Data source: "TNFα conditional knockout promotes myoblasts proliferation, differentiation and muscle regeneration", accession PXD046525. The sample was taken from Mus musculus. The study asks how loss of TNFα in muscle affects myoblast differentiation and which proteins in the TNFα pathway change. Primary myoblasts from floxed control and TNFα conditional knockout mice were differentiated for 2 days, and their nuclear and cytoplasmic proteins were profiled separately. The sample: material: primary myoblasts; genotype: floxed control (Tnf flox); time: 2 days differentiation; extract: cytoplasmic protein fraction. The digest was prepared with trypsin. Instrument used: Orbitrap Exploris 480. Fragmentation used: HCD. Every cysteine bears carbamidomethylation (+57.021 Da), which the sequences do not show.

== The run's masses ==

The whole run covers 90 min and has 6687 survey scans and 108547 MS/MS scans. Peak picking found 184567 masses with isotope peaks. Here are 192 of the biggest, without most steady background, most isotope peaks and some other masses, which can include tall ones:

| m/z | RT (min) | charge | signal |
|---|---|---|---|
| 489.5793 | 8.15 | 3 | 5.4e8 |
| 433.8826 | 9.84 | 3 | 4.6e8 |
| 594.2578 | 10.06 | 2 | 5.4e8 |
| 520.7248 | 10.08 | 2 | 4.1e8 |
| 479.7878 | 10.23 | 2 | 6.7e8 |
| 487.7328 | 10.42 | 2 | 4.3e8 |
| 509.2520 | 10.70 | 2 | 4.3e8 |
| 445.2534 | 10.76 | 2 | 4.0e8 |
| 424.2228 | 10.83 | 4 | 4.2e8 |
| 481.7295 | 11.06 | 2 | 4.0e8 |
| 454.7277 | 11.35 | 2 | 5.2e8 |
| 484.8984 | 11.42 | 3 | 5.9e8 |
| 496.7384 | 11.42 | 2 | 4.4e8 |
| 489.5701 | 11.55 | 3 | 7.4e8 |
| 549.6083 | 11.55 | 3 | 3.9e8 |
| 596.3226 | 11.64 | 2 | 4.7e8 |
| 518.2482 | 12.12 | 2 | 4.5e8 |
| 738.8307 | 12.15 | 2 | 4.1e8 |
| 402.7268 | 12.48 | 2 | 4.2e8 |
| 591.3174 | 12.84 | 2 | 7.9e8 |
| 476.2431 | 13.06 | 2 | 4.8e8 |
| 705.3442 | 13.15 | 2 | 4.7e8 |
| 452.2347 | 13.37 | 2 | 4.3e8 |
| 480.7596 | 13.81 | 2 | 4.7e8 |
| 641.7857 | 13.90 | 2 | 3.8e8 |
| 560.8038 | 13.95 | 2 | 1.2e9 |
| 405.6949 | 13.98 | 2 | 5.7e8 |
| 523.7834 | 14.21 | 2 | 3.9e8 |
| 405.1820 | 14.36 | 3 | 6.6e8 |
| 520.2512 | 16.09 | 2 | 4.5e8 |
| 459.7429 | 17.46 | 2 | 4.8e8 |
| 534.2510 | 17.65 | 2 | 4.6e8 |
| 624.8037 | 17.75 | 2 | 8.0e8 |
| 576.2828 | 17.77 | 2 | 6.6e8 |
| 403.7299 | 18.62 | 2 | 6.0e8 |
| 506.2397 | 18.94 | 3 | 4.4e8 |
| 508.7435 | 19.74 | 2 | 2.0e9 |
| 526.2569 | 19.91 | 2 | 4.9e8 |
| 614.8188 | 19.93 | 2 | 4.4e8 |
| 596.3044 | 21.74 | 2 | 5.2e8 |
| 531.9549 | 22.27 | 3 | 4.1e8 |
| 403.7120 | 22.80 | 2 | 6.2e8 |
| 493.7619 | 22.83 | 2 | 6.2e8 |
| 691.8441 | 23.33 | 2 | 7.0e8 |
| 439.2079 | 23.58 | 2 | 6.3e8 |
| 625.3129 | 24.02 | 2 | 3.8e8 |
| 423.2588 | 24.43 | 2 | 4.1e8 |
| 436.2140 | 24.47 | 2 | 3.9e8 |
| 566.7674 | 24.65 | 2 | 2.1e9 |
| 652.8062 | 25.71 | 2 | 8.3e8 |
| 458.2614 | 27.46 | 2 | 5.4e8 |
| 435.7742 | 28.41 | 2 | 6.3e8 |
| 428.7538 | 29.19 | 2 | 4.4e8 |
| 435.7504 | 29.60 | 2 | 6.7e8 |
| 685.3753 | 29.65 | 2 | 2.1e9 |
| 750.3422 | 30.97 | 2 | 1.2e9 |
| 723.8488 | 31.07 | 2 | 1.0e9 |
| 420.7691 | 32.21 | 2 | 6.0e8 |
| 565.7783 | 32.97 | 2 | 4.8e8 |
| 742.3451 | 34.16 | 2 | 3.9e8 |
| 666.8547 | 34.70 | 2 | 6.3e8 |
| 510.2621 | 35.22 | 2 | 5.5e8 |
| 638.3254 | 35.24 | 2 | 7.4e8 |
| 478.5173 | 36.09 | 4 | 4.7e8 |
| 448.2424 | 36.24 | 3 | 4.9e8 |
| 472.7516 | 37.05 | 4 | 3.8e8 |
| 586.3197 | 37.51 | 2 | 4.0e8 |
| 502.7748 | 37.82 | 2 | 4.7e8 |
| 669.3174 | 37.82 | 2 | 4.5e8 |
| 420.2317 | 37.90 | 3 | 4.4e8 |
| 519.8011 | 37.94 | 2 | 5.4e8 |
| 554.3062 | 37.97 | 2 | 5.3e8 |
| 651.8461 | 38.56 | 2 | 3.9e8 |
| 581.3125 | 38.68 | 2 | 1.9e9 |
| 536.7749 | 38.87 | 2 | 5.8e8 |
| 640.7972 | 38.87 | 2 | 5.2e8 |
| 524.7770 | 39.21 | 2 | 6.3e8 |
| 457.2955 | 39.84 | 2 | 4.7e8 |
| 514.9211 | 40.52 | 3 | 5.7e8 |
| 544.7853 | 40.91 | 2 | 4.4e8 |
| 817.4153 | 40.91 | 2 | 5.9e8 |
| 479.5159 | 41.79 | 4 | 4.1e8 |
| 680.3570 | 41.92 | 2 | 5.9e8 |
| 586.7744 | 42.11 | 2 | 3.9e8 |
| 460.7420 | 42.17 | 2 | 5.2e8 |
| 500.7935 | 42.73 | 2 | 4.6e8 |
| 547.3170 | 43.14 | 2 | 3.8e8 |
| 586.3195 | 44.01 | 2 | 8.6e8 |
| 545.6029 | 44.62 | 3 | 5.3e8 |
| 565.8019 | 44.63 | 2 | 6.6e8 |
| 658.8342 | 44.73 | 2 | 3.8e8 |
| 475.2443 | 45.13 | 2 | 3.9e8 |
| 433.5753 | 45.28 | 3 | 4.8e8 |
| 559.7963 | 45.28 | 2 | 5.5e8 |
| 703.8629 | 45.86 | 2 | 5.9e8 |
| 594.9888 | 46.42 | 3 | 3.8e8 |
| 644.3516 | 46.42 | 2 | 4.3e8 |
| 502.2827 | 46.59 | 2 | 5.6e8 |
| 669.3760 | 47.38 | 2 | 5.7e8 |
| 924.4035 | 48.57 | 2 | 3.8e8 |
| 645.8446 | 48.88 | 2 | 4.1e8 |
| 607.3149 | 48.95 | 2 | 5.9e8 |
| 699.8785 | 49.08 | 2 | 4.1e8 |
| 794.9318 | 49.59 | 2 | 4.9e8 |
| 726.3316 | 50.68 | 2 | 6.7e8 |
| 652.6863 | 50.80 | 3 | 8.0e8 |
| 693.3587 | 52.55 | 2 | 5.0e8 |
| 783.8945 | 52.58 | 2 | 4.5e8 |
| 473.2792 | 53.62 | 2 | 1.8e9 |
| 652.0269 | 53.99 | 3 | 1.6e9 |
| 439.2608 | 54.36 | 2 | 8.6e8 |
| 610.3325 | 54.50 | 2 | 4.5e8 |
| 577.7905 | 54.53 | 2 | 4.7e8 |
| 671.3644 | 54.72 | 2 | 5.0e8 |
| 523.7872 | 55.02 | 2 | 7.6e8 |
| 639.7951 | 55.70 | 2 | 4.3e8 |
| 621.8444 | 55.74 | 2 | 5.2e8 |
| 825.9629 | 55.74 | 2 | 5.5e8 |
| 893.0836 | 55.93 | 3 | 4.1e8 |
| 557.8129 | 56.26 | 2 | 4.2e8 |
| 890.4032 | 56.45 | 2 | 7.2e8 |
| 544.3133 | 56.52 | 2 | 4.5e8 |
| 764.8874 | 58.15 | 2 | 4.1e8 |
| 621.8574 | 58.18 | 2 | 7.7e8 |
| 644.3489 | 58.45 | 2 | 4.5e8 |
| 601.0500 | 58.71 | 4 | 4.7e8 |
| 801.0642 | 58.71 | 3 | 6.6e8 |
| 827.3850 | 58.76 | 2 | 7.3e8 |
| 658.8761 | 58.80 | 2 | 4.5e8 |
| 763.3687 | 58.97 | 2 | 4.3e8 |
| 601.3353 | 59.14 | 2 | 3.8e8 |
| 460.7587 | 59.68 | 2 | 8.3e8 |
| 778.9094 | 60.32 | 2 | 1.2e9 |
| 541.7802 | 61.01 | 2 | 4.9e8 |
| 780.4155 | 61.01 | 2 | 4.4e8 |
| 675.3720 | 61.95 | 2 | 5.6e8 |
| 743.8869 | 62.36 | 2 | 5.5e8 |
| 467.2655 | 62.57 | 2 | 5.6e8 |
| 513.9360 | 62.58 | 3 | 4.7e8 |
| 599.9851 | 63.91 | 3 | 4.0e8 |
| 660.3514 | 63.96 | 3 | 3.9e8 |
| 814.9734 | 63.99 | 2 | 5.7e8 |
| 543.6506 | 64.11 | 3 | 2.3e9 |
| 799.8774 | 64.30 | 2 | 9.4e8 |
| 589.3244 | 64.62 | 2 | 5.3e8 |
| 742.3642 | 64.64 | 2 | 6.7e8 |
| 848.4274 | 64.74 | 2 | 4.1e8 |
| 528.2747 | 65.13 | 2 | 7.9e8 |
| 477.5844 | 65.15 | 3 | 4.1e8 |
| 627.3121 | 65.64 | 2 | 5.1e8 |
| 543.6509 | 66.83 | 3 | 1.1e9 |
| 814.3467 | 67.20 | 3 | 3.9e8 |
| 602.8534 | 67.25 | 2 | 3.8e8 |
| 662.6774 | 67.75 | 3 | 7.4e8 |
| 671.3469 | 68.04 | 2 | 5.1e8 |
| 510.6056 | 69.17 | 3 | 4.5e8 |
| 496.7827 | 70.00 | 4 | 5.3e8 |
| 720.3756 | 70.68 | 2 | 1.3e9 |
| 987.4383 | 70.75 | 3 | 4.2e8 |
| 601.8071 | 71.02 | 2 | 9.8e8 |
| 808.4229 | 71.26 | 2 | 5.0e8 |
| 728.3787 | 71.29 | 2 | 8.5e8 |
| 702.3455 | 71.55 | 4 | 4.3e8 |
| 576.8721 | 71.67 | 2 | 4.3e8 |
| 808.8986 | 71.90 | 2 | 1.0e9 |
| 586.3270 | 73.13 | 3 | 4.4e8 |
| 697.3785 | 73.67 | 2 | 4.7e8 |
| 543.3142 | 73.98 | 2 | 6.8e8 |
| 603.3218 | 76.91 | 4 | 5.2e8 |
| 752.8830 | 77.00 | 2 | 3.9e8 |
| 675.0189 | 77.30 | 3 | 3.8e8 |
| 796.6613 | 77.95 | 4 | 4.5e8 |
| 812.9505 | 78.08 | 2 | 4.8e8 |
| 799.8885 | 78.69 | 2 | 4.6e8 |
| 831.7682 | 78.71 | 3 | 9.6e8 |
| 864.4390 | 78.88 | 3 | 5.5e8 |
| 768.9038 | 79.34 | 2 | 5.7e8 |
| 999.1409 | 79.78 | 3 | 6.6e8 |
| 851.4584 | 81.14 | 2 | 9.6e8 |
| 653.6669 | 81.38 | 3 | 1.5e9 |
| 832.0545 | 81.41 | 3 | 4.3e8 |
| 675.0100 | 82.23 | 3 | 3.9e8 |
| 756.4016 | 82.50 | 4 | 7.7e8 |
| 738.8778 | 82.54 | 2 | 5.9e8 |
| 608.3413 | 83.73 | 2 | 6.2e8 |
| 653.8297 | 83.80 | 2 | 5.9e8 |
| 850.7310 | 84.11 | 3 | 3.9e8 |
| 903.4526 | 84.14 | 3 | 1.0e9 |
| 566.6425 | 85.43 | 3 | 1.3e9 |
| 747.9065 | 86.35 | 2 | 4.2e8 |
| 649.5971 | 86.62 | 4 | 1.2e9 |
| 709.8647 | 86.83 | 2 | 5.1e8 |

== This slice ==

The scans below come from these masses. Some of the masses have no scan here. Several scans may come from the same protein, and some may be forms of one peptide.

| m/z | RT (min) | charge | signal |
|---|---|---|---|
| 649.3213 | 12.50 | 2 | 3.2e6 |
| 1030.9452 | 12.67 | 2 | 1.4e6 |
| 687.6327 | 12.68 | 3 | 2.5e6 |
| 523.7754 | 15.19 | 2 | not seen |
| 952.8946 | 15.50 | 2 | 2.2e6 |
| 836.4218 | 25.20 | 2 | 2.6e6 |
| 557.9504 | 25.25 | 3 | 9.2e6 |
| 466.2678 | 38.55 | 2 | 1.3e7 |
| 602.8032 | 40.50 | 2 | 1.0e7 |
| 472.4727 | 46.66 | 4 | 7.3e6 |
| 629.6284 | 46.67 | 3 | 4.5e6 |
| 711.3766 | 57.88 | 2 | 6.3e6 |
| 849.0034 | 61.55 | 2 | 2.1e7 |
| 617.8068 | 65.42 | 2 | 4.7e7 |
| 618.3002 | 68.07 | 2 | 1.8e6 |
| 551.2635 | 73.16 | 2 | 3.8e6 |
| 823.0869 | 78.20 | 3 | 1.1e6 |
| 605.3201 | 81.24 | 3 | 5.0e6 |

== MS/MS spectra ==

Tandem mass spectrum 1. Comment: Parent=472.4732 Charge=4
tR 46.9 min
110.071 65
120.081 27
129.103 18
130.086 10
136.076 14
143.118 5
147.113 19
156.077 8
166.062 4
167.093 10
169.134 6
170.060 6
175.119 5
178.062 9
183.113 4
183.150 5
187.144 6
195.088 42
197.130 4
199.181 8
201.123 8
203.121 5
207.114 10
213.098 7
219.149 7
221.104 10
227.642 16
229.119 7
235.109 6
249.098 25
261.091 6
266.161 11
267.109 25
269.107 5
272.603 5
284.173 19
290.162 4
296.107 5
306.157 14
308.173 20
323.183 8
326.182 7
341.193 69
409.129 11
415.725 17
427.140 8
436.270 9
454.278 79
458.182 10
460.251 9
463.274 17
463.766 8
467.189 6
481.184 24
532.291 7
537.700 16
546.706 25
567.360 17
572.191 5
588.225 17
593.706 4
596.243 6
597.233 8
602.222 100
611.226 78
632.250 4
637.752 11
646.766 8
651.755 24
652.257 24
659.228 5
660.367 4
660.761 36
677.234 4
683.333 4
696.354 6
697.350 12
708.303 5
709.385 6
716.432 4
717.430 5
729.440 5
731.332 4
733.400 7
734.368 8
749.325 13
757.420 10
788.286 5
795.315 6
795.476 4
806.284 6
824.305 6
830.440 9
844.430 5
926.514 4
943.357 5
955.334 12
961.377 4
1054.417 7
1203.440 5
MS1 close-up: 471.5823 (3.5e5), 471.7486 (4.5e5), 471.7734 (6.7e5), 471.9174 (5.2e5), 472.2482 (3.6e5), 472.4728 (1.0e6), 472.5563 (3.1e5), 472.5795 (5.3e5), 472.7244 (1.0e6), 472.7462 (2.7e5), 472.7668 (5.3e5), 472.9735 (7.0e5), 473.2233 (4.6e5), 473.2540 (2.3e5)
Peak labels: 147.11 = y1; 284.17 = y2; 341.19 = y3; 454.28 = y4; 227.64 = y4++; 567.36 = y5; 795.48 = y7; 926.51 = y8; 463.77 = y8++; 532.29 = y9++; 267.11 = b2; 427.14 = b3; 677.23 = b5; 824.31 = b6; 481.18 = b7++; 546.71 = b8++; 611.23 = b9++; 660.76 = b10++; 129.10 = y1-H2O; 130.09 = y1-NH3; 266.16 = y2-H2O; 323.18 = y3-H2O; 436.27 = y4-H2O; 249.10 = b2-H2O; 409.13 = b3-H2O; 572.19 = b4-H2O; 659.23 = b5-H2O; 806.28 = b6-H2O; 943.36 = b7-H2O; 537.70 = b8-H2O++; 1203.44 = b9-H2O; 602.22 = b9-H2O++; 651.76 = b10-H2O++; 708.30 = b11-H2O++; 167.09 = int(GH-CO); 195.09 = int(GH); 201.12 = int(EV-CO); 207.11 = int(SF-CO); 229.12 = int(EV); 235.11 = int(SF); 261.09 = int(ME); 269.11 = int(HM); 308.17 = int(LGH); 110.07 = Imm-H; 120.08 = Imm-F; 136.08 = Imm-Y; 652.26 = b10-H2O++ 13C
First choice: EHCYSFHMEVLLGHK, firm, 99%

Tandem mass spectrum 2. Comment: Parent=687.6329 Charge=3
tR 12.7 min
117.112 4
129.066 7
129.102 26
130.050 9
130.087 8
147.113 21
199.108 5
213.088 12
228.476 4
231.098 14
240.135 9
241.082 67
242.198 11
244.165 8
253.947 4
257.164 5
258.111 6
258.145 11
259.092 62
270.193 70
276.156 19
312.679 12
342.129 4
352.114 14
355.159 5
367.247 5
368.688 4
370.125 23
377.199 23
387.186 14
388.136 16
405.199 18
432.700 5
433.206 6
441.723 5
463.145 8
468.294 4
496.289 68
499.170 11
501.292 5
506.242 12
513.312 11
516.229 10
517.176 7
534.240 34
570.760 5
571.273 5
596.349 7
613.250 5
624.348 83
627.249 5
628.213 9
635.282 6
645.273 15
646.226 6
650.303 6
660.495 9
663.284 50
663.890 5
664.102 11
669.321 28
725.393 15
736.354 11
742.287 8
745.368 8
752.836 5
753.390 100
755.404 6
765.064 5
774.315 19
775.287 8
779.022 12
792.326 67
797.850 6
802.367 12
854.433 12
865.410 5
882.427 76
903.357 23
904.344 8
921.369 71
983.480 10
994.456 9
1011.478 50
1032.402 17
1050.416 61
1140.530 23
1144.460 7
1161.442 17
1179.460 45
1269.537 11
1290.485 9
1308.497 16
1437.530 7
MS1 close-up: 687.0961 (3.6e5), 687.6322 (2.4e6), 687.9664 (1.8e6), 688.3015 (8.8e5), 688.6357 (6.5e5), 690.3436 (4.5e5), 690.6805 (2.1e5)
Peak labels: 147.11 = y1; 276.16 = y2; 405.20 = y3; 534.24 = y4; 663.28 = y5; 792.33 = y6; 921.37 = y7; 1050.42 = y8; 1179.46 = y9; 1308.50 = y10; 1437.53 = y11; 270.19 = b2; 367.25 = b3; 496.29 = b4; 624.35 = b5; 312.68 = b5++; 753.39 = b6; 377.20 = b6++; 882.43 = b7; 441.72 = b7++; 1011.48 = b8; 506.24 = b8++; 1140.53 = b9; 570.76 = b9++; 635.28 = b10++; 129.10 = y1-H2O; 130.09 = y1-NH3; 258.15 = y2-H2O; 387.19 = y3-H2O; 516.23 = y4-H2O; 645.27 = y5-H2O; 774.32 = y6-H2O; 903.36 = y7-H2O; 904.34 = y7-NH3; 1032.40 = y8-H2O; 1161.44 = y9-H2O; 1290.49 = y10-H2O; 240.14 = b4-NH3++; 368.69 = b6-NH3++; 865.41 = b7-NH3; 433.21 = b7-NH3++; 994.46 = b8-NH3; 242.20 = a2; 468.29 = a4; 596.35 = a5; 725.39 = a6; 854.43 = a7; 983.48 = a8; 231.10 = int(EE-CO); 241.08 = int(EE-H2O); 258.11 = int(EQ); 259.09 = int(EE); 355.16 = int(PEQ); 370.13 = int(EEE-H2O); 388.14 = int(EEE); 517.18 = int(EEEE); 613.25 = int(PEQEE); 742.29 = int(PEQEEE)
First choice: RLPEQEEEEEEEEEEK, firm, 99%

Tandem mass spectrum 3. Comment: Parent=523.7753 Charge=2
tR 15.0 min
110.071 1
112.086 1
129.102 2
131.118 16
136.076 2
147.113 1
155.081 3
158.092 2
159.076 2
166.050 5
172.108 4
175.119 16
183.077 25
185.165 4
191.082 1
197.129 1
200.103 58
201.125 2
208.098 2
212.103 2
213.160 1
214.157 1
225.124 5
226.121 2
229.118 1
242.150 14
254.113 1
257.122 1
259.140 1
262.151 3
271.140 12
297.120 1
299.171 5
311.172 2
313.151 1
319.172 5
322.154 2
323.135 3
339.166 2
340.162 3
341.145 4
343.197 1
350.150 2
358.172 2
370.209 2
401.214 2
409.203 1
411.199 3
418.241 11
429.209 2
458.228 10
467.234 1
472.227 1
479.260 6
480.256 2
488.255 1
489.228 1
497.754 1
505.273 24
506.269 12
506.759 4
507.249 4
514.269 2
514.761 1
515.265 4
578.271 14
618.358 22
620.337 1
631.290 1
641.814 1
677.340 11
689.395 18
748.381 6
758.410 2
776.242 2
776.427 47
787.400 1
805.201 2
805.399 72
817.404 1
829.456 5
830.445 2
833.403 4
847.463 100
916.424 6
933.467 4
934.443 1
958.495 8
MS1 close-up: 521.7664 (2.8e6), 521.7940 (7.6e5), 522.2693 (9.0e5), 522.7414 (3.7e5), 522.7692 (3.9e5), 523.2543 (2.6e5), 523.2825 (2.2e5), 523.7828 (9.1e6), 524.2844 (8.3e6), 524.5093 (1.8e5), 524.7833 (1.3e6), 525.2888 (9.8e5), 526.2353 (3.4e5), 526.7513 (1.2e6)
Peak labels: 175.12 = y1; 262.15 = y2; 418.24 = y4; 578.27 = y5; 677.34 = y6; 748.38 = y7; 805.40 = y8; 467.23 = y9++; 242.15 = b2; 299.17 = b3; 370.21 = b4; 158.09 = y1-NH3; 401.21 = y4-NH3; 916.42 = y9-NH3; 458.23 = y9-H2O++; 225.12 = b2-NH3; 214.16 = a2; 515.27 = parent-NH3++; 257.12 = int(QGA); 112.09 = Imm-R-NH3
First choice: LQGAVCGVSR, firm, 99%
Probably co-isolated: AQASAISVGSR [z=2] - 200.10 = b2; 271.14 = b3; 319.17 = y3; 358.17 = b4; 429.21 = b5; 505.27 = y5; 618.36 = y6; 689.40 = y7; 776.43 = y8; 847.46 = y9

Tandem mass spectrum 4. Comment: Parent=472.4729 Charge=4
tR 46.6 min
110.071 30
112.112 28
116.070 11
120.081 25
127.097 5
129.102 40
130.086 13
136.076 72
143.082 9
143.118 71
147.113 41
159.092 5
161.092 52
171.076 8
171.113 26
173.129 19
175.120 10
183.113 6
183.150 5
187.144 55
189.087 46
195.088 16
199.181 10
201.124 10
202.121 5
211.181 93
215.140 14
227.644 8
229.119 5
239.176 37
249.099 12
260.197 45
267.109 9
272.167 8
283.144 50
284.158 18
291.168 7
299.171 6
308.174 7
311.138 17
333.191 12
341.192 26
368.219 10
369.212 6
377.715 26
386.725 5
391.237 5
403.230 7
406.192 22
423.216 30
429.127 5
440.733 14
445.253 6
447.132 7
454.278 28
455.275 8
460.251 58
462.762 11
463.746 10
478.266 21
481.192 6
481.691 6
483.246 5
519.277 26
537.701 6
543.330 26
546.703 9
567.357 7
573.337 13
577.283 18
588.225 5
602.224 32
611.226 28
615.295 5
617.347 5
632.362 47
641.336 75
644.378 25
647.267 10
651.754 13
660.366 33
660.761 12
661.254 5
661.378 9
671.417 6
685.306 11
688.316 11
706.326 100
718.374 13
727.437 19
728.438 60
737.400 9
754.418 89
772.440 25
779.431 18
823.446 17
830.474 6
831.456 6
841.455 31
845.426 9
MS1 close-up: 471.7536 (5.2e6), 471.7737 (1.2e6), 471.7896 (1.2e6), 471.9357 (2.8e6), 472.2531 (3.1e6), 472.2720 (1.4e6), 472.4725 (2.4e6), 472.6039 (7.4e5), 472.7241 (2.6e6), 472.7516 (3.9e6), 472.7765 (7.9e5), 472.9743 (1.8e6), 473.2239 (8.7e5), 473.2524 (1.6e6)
The same precursor as scan 1 and at about the same time. Recurring here: that scan's b8++, b9++, b10++, y1, y3, y4, y4++ and y5.
Peak labels: 147.11 = y1; 341.19 = y3; 454.28 = y4; 227.64 = y4++; 567.36 = y5; 267.11 = b2; 481.19 = b7++; 546.70 = b8++; 611.23 = b9++; 660.76 = b10++; 129.10 = y1-H2O; 130.09 = y1-NH3; 249.10 = b2-H2O; 537.70 = b8-H2O++; 602.22 = b9-H2O++; 651.75 = b10-H2O++; 110.07 = Imm-H; 120.08 = Imm-F; 136.08 = Imm-Y; 481.69 = b7++ 13C
First choice: EHCYSFHMEVLLGHK, firm, 99%
Probably co-isolated: KVPCVGLSIGVER [z=3] - 175.12 = y1; 403.23 = y3; 460.25 = y4; 573.34 = y5; 660.37 = y6; 830.47 = y8; 841.46 = b8

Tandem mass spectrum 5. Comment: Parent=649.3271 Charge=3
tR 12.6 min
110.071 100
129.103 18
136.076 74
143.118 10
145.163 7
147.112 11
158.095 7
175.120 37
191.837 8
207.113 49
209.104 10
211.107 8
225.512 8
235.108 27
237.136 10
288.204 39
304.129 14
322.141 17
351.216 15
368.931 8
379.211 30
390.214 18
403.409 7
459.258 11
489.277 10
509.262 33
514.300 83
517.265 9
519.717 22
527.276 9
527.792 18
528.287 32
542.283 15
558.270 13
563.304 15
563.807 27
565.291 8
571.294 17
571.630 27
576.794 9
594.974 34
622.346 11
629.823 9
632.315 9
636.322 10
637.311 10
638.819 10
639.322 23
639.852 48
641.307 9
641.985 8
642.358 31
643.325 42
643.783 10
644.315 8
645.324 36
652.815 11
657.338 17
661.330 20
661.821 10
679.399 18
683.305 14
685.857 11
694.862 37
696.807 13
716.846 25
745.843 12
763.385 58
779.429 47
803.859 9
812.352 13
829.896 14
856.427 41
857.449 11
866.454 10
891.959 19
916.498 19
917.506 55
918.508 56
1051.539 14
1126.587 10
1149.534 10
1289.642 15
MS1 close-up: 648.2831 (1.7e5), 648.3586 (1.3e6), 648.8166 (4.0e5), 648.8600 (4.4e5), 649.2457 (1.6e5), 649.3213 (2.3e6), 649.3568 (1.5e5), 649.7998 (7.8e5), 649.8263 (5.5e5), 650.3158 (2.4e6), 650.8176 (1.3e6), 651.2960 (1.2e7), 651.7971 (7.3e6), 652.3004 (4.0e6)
Peak labels: 175.12 = y1; 288.20 = y2; 514.30 = y4; 642.36 = y5; 779.43 = y6; 390.21 = y6++; 866.45 = y7; 1051.54 = y9; 576.79 = y10++; 1289.64 = y11; 645.32 = y11++; 694.86 = y12++; 763.39 = y13++; 542.28 = y14+++; 856.43 = y15++; 571.29 = y15+++; 891.96 = y16++; 594.97 = y16+++; 235.11 = b2; 322.14 = b3; 558.27 = b5; 657.34 = b6; 652.82 = b12++; 716.85 = b13++; 829.90 = b15++; 158.10 = y1-NH3; 517.27 = y9-H2O++; 636.32 = y11-H2O++; 685.86 = y12-H2O++; 304.13 = b3-H2O; 639.32 = b6-H2O; 1149.53 = b11-H2O; 207.11 = a2; 643.33 = parent-H2O+++; 237.14 = int(VH); 110.07 = Imm-H; 136.08 = Imm-Y; 571.63 = y15+++ 13C
First choice: YASVHVHTNASHQPELR, firm, 99%

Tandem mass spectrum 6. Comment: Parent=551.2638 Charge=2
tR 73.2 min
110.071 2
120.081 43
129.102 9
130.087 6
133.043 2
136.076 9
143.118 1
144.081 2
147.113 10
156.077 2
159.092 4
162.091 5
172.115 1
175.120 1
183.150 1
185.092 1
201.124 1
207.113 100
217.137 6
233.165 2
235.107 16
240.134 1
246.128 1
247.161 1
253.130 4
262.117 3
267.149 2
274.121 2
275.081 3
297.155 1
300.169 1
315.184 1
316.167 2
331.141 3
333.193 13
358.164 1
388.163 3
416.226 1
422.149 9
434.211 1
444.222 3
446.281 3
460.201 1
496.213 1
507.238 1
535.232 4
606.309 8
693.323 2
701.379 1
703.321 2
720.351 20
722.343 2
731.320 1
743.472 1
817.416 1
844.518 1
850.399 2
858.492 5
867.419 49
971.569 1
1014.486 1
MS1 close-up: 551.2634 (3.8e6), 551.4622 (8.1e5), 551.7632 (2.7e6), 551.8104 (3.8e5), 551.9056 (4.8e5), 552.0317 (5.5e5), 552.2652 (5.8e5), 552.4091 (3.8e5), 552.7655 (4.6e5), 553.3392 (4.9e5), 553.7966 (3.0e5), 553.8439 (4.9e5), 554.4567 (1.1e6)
Peak labels: 147.11 = y1; 333.19 = y2; 446.28 = y3; 606.31 = y4; 720.35 = y5; 867.42 = y6; 434.21 = y6++; 1014.49 = y7; 235.11 = b2; 496.21 = b4; 129.10 = y1-H2O; 130.09 = y1-NH3; 315.18 = y2-H2O; 316.17 = y2-NH3; 703.32 = y5-NH3; 850.40 = y6-NH3; 207.11 = a2; 246.13 = int(CL-CO); 262.12 = int(FN); 274.12 = int(CL); 275.08 = int(NC); 300.17 = int(LW); 388.16 = int(NCL); 422.15 = int(FNC); 460.20 = int(CLW); 535.23 = int(FNCL); 120.08 = Imm-F; 133.04 = Imm-C(cam); 159.09 = Imm-W
First choice: SFFNCLWK, firm, 99%

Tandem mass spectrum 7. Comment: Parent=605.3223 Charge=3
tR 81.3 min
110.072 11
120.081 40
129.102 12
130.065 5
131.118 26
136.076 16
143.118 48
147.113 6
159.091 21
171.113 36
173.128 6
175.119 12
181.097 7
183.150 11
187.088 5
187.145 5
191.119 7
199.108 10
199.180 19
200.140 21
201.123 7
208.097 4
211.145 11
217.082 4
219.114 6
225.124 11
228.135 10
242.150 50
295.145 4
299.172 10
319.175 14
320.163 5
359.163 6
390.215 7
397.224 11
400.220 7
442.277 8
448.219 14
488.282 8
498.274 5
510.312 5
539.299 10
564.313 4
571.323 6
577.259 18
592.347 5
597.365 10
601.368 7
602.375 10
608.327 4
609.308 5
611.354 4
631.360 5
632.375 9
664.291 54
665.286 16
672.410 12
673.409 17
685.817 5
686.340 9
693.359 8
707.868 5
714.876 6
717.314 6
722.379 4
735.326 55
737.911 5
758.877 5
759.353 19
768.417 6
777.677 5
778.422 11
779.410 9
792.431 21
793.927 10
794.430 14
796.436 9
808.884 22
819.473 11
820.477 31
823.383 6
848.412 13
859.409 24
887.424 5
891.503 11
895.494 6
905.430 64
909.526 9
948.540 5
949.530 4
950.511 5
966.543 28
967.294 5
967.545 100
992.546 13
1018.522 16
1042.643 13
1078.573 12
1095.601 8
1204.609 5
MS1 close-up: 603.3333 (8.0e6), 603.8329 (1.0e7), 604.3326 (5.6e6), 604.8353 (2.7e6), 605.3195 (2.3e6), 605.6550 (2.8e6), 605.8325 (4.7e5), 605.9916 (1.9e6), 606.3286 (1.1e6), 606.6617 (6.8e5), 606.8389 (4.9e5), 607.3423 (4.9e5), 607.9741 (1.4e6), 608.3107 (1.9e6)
Peak labels: 175.12 = y1; 319.18 = y3; 448.22 = y4; 577.26 = y5; 664.29 = y6; 735.33 = y7; 848.41 = y8; 905.43 = y9; 1018.52 = y10; 1204.61 = y11; 707.87 = y13++; 171.11 = b2; 299.17 = b3; 400.22 = b4; 796.44 = b7; 909.53 = b8; 966.54 = b9; 717.31 = y7-H2O; 359.16 = y7-H2O++; 887.42 = y9-H2O; 592.35 = b6-H2O; 778.42 = b7-H2O; 779.41 = b7-NH3; 891.50 = b8-H2O; 948.54 = b9-H2O; 143.12 = a2; 397.22 = int(PLW); 498.27 = int(TPLW); 510.31 = int(PLWI); 159.09 = Imm-W
First choice: GLQTPLWIGLASEEGSR, firm, 99%
Probably co-isolated: IQFFAIEIAR [z=2] - 242.15 = b2; 488.28 = y4; 601.37 = y5; 672.41 = y6; 819.47 = y7

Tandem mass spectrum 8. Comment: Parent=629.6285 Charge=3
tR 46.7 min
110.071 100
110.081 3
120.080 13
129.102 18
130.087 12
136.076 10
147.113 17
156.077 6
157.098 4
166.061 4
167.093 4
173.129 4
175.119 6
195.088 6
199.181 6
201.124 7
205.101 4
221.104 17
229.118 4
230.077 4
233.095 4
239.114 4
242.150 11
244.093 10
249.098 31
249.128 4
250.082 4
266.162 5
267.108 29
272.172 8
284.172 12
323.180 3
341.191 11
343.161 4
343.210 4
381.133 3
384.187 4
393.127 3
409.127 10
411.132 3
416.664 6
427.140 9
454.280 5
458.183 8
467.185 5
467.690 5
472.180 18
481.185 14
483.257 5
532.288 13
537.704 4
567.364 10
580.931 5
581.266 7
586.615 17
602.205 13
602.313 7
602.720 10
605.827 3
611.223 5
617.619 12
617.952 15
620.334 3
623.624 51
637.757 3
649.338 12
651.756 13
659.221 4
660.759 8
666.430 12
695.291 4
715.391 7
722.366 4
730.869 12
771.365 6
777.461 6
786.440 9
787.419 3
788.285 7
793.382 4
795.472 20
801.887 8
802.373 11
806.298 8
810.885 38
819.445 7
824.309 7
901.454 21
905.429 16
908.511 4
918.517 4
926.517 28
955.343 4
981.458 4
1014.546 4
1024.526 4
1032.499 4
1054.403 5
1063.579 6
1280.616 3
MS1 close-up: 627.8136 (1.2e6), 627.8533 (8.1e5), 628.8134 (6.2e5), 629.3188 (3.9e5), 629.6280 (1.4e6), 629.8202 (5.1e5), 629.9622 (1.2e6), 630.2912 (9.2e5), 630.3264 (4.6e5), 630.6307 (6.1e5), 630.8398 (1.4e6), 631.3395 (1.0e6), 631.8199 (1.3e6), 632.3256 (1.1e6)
The same neutral mass as scan 1, in a different charge state and at about the same time. The peaks in common include that scan's y1, y2, y3, y4, y5, y7, y8 and y9++.
Peak labels: 147.11 = y1; 284.17 = y2; 341.19 = y3; 454.28 = y4; 567.36 = y5; 666.43 = y6; 795.47 = y7; 926.52 = y8; 1063.58 = y9; 532.29 = y9++; 605.83 = y10++; 649.34 = y11++; 730.87 = y12++; 810.89 = y13++; 586.62 = y14+++; 267.11 = b2; 427.14 = b3; 824.31 = b6; 481.19 = b7++; 611.22 = b9++; 660.76 = b10++; 129.10 = y1-H2O; 130.09 = y1-NH3; 266.16 = y2-H2O; 323.18 = y3-H2O; 777.46 = y7-H2O; 908.51 = y8-H2O; 722.37 = y12-NH3++; 801.89 = y13-H2O++; 802.37 = y13-NH3++; 249.10 = b2-H2O; 409.13 = b3-H2O; 659.22 = b5-H2O; 806.30 = b6-H2O; 472.18 = b7-H2O++; 537.70 = b8-H2O++; 651.76 = b10-H2O++; 239.11 = a2; 623.62 = parent-H2O+++; 167.09 = int(GH-CO); 195.09 = int(GH); 201.12 = int(EV-CO); 229.12 = int(EV); 411.13 = int(CYS); 110.07 = Imm-H; 120.08 = Imm-F; 136.08 = Imm-Y
First choice: EHCYSFHMEVLLGHK, firm, 99%
Probably co-isolated: GADIDALCVAPR [z=2] - 175.12 = y1; 244.09 = b3; 272.17 = y2; 343.21 = y3; 715.39 = y6; 901.45 = y8; 1014.55 = y9

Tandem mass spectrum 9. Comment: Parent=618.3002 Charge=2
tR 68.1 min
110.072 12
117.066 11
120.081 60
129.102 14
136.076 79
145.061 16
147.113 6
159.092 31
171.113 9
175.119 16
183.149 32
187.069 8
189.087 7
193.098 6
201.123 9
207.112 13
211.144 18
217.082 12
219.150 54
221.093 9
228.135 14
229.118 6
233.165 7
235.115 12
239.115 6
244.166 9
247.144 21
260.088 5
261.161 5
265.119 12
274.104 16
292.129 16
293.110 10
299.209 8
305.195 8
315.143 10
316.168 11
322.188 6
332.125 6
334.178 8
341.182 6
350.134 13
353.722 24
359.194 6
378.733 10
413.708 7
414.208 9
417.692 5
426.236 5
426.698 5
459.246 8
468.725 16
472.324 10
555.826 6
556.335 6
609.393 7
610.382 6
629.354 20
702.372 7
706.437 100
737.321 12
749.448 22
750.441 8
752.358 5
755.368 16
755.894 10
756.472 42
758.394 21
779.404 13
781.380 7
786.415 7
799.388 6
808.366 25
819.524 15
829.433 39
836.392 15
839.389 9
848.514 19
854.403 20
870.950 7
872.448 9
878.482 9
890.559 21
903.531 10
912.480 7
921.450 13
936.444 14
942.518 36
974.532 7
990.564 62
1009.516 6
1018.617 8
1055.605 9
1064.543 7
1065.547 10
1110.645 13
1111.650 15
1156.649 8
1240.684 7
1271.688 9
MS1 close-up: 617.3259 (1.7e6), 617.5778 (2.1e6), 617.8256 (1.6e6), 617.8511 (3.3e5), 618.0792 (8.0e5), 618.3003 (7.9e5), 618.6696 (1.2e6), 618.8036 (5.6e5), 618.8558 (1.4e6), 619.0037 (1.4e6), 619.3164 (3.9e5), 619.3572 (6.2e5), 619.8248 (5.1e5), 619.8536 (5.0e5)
Peak labels: 147.11 = y1; 244.17 = y2; 359.19 = y3; 808.37 = y7; 921.45 = y8; 315.14 = b3; 129.10 = y1-H2O; 341.18 = y3-H2O; 120.08 = Imm-F; 159.09 = Imm-W
First choice: GAWLGMNFN(deam)PK, speculative, 35%; alternatively GAWLGMN(deam)FNPK, speculative, 20%
Localization is not certain.

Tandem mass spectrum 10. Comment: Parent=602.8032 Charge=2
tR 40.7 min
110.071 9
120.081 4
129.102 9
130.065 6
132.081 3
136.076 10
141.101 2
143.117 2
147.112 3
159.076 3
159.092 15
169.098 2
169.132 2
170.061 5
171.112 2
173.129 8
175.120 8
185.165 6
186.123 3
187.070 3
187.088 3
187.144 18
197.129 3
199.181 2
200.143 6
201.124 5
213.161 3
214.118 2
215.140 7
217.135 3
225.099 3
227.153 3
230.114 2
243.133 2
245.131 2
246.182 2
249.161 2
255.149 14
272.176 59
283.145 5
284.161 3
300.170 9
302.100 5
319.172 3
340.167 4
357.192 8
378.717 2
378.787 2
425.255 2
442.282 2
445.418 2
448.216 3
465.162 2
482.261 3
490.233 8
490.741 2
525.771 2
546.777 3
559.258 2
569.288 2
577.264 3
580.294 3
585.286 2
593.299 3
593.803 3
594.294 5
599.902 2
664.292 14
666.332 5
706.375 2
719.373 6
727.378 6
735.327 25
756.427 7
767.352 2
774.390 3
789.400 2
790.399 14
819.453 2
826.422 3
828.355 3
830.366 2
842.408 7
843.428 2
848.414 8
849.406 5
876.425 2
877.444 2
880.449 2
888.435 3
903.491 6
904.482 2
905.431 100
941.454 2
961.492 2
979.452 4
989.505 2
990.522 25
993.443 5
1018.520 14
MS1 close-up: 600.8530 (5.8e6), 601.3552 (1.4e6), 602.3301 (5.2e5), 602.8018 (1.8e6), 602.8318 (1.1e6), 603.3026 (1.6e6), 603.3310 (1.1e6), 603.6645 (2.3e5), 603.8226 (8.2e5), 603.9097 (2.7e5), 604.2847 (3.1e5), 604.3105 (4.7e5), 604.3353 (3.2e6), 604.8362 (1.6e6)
Compared with scan 7, the neutral mass is about 609.35 Da lighter. Recurring here: scan 7's y3, y4, y5, y6, y7, y8, y9 and y10. Shifted by that mass: scan 7's b8 to 300.17 (b2 here), b9 to 357.19 (b3 here).
Peak labels: 175.12 = y1; 319.17 = y3; 448.22 = y4; 577.26 = y5; 664.29 = y6; 735.33 = y7; 848.41 = y8; 905.43 = y9; 1018.52 = y10; 300.17 = b2; 357.19 = b3; 559.26 = y5-H2O; 272.18 = a2; 593.80 = parent-H2O++; 594.29 = parent-NH3++; 143.12 = int(IG-CO); 159.08 = int(AS); 171.11 = int(IG); 187.07 = int(EG); 159.09 = Imm-W
First choice: WIGLASEEGSR, firm, 99%

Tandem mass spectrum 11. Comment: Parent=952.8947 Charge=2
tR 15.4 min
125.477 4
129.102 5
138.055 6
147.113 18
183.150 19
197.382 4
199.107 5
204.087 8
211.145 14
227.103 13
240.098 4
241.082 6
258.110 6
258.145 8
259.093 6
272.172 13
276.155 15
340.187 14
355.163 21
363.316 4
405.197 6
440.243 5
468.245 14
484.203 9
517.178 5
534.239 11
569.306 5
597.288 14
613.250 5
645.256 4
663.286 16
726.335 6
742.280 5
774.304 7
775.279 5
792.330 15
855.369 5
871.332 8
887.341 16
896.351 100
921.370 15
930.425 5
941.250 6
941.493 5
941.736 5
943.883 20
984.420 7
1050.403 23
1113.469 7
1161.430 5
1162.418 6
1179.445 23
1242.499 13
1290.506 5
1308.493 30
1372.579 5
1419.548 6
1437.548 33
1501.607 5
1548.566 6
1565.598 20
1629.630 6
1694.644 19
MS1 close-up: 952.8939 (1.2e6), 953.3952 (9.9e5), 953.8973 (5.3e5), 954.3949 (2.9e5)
Against scan 2, this peptide measures about 156.10 Da lighter. Recurring here: scan 2's y4, y5, y6, y7, y8, y9, y10 and y11. Moved by the same mass: that scan's b3 to 211.15 (b2 here), b4 to 340.19 (b3 here), b5 to 468.25 (b4 here), b6 to 597.29 (b5 here), b7 to 726.34 (b6 here).
Peak labels: 147.11 = y1; 276.16 = y2; 405.20 = y3; 534.24 = y4; 663.29 = y5; 792.33 = y6; 921.37 = y7; 1050.40 = y8; 1179.45 = y9; 1308.49 = y10; 1437.55 = y11; 1565.60 = y12; 1694.64 = y13; 896.35 = y14++; 211.15 = b2; 340.19 = b3; 468.25 = b4; 597.29 = b5; 726.34 = b6; 855.37 = b7; 984.42 = b8; 1113.47 = b9; 1242.50 = b10; 1629.63 = b13; 129.10 = y1-H2O; 258.15 = y2-H2O; 774.30 = y6-H2O; 1161.43 = y9-H2O; 1162.42 = y9-NH3; 1290.51 = y10-H2O; 1419.55 = y11-H2O; 1548.57 = y12-NH3; 887.34 = y14-H2O++; 183.15 = a2; 943.88 = parent-H2O++; 199.11 = int(PE-CO); 227.10 = int(PE); 240.10 = int(EQ-H2O); 241.08 = int(EE-H2O); 258.11 = int(EQ); 259.09 = int(EE); 355.16 = int(PEQ); 484.20 = int(PEQE); 517.18 = int(EEEE); 613.25 = int(PEQEE)
First choice: LPEQEEEEEEEEEEK, firm, 99%

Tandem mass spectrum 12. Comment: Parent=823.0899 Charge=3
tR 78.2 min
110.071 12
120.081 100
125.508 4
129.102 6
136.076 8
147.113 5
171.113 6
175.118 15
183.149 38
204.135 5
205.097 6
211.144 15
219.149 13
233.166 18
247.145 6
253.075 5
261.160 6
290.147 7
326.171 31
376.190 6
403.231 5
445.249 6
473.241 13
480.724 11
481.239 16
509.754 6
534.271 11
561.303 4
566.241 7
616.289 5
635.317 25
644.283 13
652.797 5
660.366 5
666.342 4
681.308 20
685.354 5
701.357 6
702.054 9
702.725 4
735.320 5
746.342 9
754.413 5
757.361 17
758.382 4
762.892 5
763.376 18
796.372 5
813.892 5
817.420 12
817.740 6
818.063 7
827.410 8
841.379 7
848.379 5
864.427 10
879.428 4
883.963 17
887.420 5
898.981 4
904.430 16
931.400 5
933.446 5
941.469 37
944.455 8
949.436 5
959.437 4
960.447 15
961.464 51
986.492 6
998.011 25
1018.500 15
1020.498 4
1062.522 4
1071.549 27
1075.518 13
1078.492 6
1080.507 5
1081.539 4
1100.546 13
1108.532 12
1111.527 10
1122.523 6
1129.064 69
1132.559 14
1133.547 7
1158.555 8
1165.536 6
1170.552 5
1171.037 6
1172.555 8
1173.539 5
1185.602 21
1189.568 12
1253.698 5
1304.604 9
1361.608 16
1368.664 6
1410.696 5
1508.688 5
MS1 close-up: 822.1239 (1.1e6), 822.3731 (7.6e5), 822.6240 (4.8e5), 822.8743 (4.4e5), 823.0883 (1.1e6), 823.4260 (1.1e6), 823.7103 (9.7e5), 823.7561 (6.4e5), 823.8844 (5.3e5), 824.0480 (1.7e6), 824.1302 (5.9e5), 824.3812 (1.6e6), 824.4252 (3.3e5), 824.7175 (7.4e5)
Peak labels: 175.12 = y1; 735.32 = y6; 960.45 = y8; 480.72 = y8++; 1158.56 = y10; 1368.66 = y12; 762.89 = y13++; 827.41 = y14++; 883.96 = y15++; 941.47 = y16++; 998.01 = y17++; 1071.55 = y18++; 1129.06 = y19++; 1185.60 = y20++; 211.14 = b2; 326.17 = b3; 473.24 = b4; 701.36 = b6; 754.41 = b13++; 183.15 = a2; 445.25 = a4; 817.42 = parent-NH3+++; 233.17 = int(FL-CO); 261.16 = int(FL); 376.19 = int(LDF); 120.08 = Imm-F
First choice: PLDFLDLERPLPTPQSEEQSR, firm, 99%

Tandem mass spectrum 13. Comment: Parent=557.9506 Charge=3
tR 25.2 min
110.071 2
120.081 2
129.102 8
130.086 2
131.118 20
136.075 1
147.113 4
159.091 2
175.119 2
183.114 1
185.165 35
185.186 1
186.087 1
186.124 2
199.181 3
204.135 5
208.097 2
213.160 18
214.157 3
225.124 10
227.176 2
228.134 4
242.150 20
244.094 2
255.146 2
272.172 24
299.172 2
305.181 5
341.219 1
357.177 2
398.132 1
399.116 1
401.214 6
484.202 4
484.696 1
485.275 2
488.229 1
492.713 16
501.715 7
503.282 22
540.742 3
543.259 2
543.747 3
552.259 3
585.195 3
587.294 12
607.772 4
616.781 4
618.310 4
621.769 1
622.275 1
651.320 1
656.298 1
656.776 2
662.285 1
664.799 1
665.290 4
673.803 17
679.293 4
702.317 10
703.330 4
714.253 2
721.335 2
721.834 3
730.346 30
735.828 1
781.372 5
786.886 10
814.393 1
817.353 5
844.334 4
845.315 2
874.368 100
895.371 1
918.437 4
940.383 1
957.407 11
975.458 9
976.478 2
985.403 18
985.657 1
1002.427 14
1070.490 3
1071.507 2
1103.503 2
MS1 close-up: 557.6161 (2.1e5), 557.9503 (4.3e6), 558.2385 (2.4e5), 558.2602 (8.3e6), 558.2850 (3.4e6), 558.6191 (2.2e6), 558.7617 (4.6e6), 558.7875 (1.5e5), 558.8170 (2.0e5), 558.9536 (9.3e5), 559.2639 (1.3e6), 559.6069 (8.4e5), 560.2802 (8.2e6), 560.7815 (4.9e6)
Peak labels: 147.11 = y1; 204.14 = y2; 305.18 = y3; 503.28 = y5; 618.31 = y6; 781.37 = y7; 918.44 = y8; 975.46 = y9; 488.23 = y9++; 1103.50 = y10; 552.26 = y10++; 616.78 = y11++; 673.80 = y12++; 730.35 = y13++; 786.89 = y14++; 213.16 = b2; 129.10 = y1-H2O; 130.09 = y1-NH3; 186.12 = y2-H2O; 485.28 = y5-H2O; 543.26 = y10-H2O++; 543.75 = y10-NH3++; 607.77 = y11-H2O++; 664.80 = y12-H2O++; 665.29 = y12-NH3++; 721.34 = y13-H2O++; 721.83 = y13-NH3++; 185.17 = a2; 341.22 = int(LLN); 357.18 = int(LNE); 110.07 = Imm-H; 136.08 = Imm-Y
First choice: VLLNEQGHYDPTTGK, firm, 99%

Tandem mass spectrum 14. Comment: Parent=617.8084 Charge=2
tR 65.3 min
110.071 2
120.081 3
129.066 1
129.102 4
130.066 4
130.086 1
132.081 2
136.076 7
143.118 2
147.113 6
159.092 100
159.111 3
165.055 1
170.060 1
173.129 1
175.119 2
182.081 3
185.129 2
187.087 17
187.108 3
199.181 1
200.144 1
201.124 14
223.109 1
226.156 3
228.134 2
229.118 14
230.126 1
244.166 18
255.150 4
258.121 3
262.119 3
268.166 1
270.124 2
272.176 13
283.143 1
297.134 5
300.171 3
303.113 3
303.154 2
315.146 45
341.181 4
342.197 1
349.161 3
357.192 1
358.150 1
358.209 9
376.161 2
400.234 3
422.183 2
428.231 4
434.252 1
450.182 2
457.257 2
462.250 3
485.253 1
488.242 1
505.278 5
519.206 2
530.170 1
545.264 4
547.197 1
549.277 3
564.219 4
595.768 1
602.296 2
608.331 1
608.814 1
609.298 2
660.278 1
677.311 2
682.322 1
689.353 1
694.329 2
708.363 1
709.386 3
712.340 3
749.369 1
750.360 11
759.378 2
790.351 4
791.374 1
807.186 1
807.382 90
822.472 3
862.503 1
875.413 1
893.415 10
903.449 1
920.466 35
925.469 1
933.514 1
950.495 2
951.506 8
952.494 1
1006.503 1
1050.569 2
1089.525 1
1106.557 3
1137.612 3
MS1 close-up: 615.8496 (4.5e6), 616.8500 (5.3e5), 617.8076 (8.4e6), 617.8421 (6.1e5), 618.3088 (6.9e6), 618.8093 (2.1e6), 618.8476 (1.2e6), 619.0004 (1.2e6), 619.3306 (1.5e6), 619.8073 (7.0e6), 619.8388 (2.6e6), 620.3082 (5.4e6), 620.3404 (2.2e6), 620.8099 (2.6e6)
Peak labels: 147.11 = y1; 244.17 = y2; 358.21 = y3; 505.28 = y4; 750.36 = y6; 807.38 = y7; 920.47 = y8; 129.07 = b2; 315.15 = b3; 428.23 = b4; 485.25 = b5; 129.10 = y1-H2O; 130.09 = y1-NH3; 226.16 = y2-H2O; 341.18 = y3-NH3; 602.30 = y5-NH3; 790.35 = y7-NH3; 903.45 = y8-NH3; 1089.53 = y9-NH3; 545.26 = y9-NH3++; 297.13 = b3-H2O; 400.23 = a4; 457.26 = a5; 609.30 = parent-NH3++; 262.12 = int(NF); 272.18 = int(WL-CO); 300.17 = int(WL); 303.11 = int(GMN); 357.19 = int(WLG); 376.16 = int(NFN); 450.18 = int(GMNF); 120.08 = Imm-F; 159.09 = Imm-W
First choice: GAWLGMNFNPK, firm, 99%

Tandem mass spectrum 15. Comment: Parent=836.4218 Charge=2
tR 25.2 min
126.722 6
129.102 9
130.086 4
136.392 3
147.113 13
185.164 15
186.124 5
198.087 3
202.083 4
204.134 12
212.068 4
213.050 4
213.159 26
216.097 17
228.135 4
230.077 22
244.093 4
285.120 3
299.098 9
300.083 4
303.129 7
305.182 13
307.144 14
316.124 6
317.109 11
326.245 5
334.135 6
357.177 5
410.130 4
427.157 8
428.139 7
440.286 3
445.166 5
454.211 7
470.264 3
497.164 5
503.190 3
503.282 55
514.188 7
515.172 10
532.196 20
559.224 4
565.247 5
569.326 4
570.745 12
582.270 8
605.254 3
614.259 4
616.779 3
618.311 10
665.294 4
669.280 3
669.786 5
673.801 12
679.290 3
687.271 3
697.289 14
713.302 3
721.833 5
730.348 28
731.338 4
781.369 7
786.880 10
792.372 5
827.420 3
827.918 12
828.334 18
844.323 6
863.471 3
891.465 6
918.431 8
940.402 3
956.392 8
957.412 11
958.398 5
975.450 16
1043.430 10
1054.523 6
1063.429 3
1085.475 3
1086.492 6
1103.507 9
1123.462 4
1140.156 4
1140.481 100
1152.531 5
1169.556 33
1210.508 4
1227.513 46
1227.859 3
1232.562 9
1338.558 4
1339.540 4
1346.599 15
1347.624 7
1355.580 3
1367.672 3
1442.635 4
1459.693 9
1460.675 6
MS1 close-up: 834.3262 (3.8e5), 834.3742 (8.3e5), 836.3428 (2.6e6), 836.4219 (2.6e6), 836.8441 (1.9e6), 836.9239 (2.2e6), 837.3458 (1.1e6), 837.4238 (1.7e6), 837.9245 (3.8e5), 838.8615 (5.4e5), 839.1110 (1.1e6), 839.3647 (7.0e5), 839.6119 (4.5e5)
The same neutral mass as scan 13, in a different charge state and at about the same time. Shared peaks include that scan's y7, y8, y9, y10, y11++, y12++, y13++ and y14++.
Peak labels: 147.11 = y1; 204.13 = y2; 305.18 = y3; 503.28 = y5; 618.31 = y6; 781.37 = y7; 918.43 = y8; 975.45 = y9; 1103.51 = y10; 1232.56 = y11; 616.78 = y11++; 1346.60 = y12; 673.80 = y12++; 1459.69 = y13; 730.35 = y13++; 786.88 = y14++; 213.16 = b2; 326.25 = b3; 440.29 = b4; 569.33 = b5; 891.47 = b8; 1054.52 = b9; 1169.56 = b10; 1367.67 = b12; 129.10 = y1-H2O; 130.09 = y1-NH3; 186.12 = y2-H2O; 1086.49 = y10-NH3; 665.29 = y12-NH3++; 1442.64 = y13-NH3; 721.83 = y13-NH3++; 1152.53 = b10-NH3; 185.16 = a2; 863.47 = a8; 827.42 = parent-H2O++; 827.92 = parent-NH3++; 357.18 = int(LNE); 470.26 = int(LLNE)
First choice: VLLNEQGHYDPTTGK, firm, 99%
Probably co-isolated: DNSQSPSQMDQFCK [z=2] - 230.08 = b2; 307.14 = y2; 317.11 = b3; 445.17 = b4; 454.21 = y3; 532.20 = b5; 582.27 = y4; 828.33 = y6; 956.39 = y7; 1043.43 = y8; 1140.48 = y9; 1227.51 = y10

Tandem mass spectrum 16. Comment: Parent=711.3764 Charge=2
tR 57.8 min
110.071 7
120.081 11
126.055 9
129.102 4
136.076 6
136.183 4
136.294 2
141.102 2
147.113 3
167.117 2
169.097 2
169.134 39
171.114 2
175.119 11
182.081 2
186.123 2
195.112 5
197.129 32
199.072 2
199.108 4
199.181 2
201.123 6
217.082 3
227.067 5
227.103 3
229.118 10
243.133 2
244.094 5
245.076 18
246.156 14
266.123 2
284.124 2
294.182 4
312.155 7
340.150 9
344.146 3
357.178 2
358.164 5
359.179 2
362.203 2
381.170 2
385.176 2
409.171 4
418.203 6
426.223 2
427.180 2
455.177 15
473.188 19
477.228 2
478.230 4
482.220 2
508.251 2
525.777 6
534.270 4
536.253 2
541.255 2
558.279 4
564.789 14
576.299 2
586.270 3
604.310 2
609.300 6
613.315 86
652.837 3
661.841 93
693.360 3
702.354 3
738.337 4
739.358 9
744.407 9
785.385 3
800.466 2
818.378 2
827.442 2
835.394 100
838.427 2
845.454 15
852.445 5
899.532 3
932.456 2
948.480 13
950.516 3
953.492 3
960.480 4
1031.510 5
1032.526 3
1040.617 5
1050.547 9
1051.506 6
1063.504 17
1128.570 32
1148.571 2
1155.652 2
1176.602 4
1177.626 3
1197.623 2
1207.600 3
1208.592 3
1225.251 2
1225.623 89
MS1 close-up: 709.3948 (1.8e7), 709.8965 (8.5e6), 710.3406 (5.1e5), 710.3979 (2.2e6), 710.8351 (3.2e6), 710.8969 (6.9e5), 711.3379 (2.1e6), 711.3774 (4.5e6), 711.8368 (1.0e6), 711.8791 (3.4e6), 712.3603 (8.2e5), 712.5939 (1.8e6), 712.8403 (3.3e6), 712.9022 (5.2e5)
Peak labels: 175.12 = y1; 534.27 = y4; 744.41 = y6; 845.45 = y7; 960.48 = y8; 1031.51 = y9; 1128.57 = y10; 564.79 = y10++; 1225.62 = y11; 613.32 = y11++; 661.84 = y12++; 197.13 = b2; 294.18 = b3; 827.44 = y7-H2O; 1208.59 = y11-NH3; 604.31 = y11-H2O++; 652.84 = y12-H2O++; 169.13 = a2; 141.10 = int(PA-CO); 167.12 = int(PP-CO); 169.10 = int(PA); 171.11 = int(TP-CO); 195.11 = int(PP); 199.07 = int(DT-H2O); 199.11 = int(TP); 217.08 = int(DT); 284.12 = int(PAD); 478.23 = int(PPPAD); 120.08 = Imm-F
First choice: VPPPADTPLPFDR, firm, 99%
Probably co-isolated: EPFPTIYVDSQK [z=2] - 147.11 = y1; 227.10 = b2; 362.20 = y3; 477.23 = y4; 576.30 = y5; 739.36 = y6; 852.45 = y7; 953.49 = y8; 1050.55 = y9; 1197.62 = y10

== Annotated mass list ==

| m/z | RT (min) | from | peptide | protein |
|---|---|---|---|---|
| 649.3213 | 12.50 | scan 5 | YASVHVHTNASHQPELR | Ppm1f |
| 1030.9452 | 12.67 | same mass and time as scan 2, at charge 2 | RLPEQEEEEEEEEEEK | Ppm1f |
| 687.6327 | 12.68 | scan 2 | RLPEQEEEEEEEEEEK | Ppm1f |
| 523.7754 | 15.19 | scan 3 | LQGAVCGVSR | Mrc2 |
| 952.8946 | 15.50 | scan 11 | LPEQEEEEEEEEEEK | Ppm1f |
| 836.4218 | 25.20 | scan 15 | VLLNEQGHYDPTTGK | C1qtnf5 |
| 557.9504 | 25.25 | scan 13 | VLLNEQGHYDPTTGK | C1qtnf5 |
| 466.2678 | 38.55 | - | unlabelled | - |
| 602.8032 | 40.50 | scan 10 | WIGLASEEGSR | Mrc2 |
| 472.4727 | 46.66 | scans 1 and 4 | EHCYSFHMEVLLGHK | Mrc2 |
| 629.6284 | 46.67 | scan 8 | EHCYSFHMEVLLGHK | Mrc2 |
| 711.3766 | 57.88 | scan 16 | VPPPADTPLPFDR | C1qtnf5 |
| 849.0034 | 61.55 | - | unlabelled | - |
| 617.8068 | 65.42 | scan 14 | GAWLGMNFNPK | Mrc2 |
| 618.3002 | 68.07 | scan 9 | GAWLGMNFN(deam)PK (only a guess) | Mrc2, if the peptide is right |
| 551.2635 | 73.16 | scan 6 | SFFNCLWK | Ppm1f |
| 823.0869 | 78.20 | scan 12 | PLDFLDLERPLPTPQSEEQSR | a variant or close relative of Mff |
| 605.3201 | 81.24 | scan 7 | GLQTPLWIGLASEEGSR | Mrc2 |

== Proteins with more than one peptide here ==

- Scans 1, 3, 4, 7, 8, 10 and 14: 5 peptides of C-type mannose receptor 2 (Mrc2, Q64449). These scans cover residues 1177-1193, 1237-1246, 1273-1287 and 1325-1335 of its 1479 residues. Scan 9 may belong here too.
- Scans 2, 5, 6 and 11: 4 peptides of Protein phosphatase 1F (Ppm1f, Q8CGA0). These scans cover residues 96-111, 125-132 and 205-221 of its 452 residues.
- Scans 13, 15 and 16: 2 peptides of Complement C1q tumor necrosis factor-related protein 5 (C1qtnf5, Q8K479). These scans cover residues 115-142 of its 243 residues.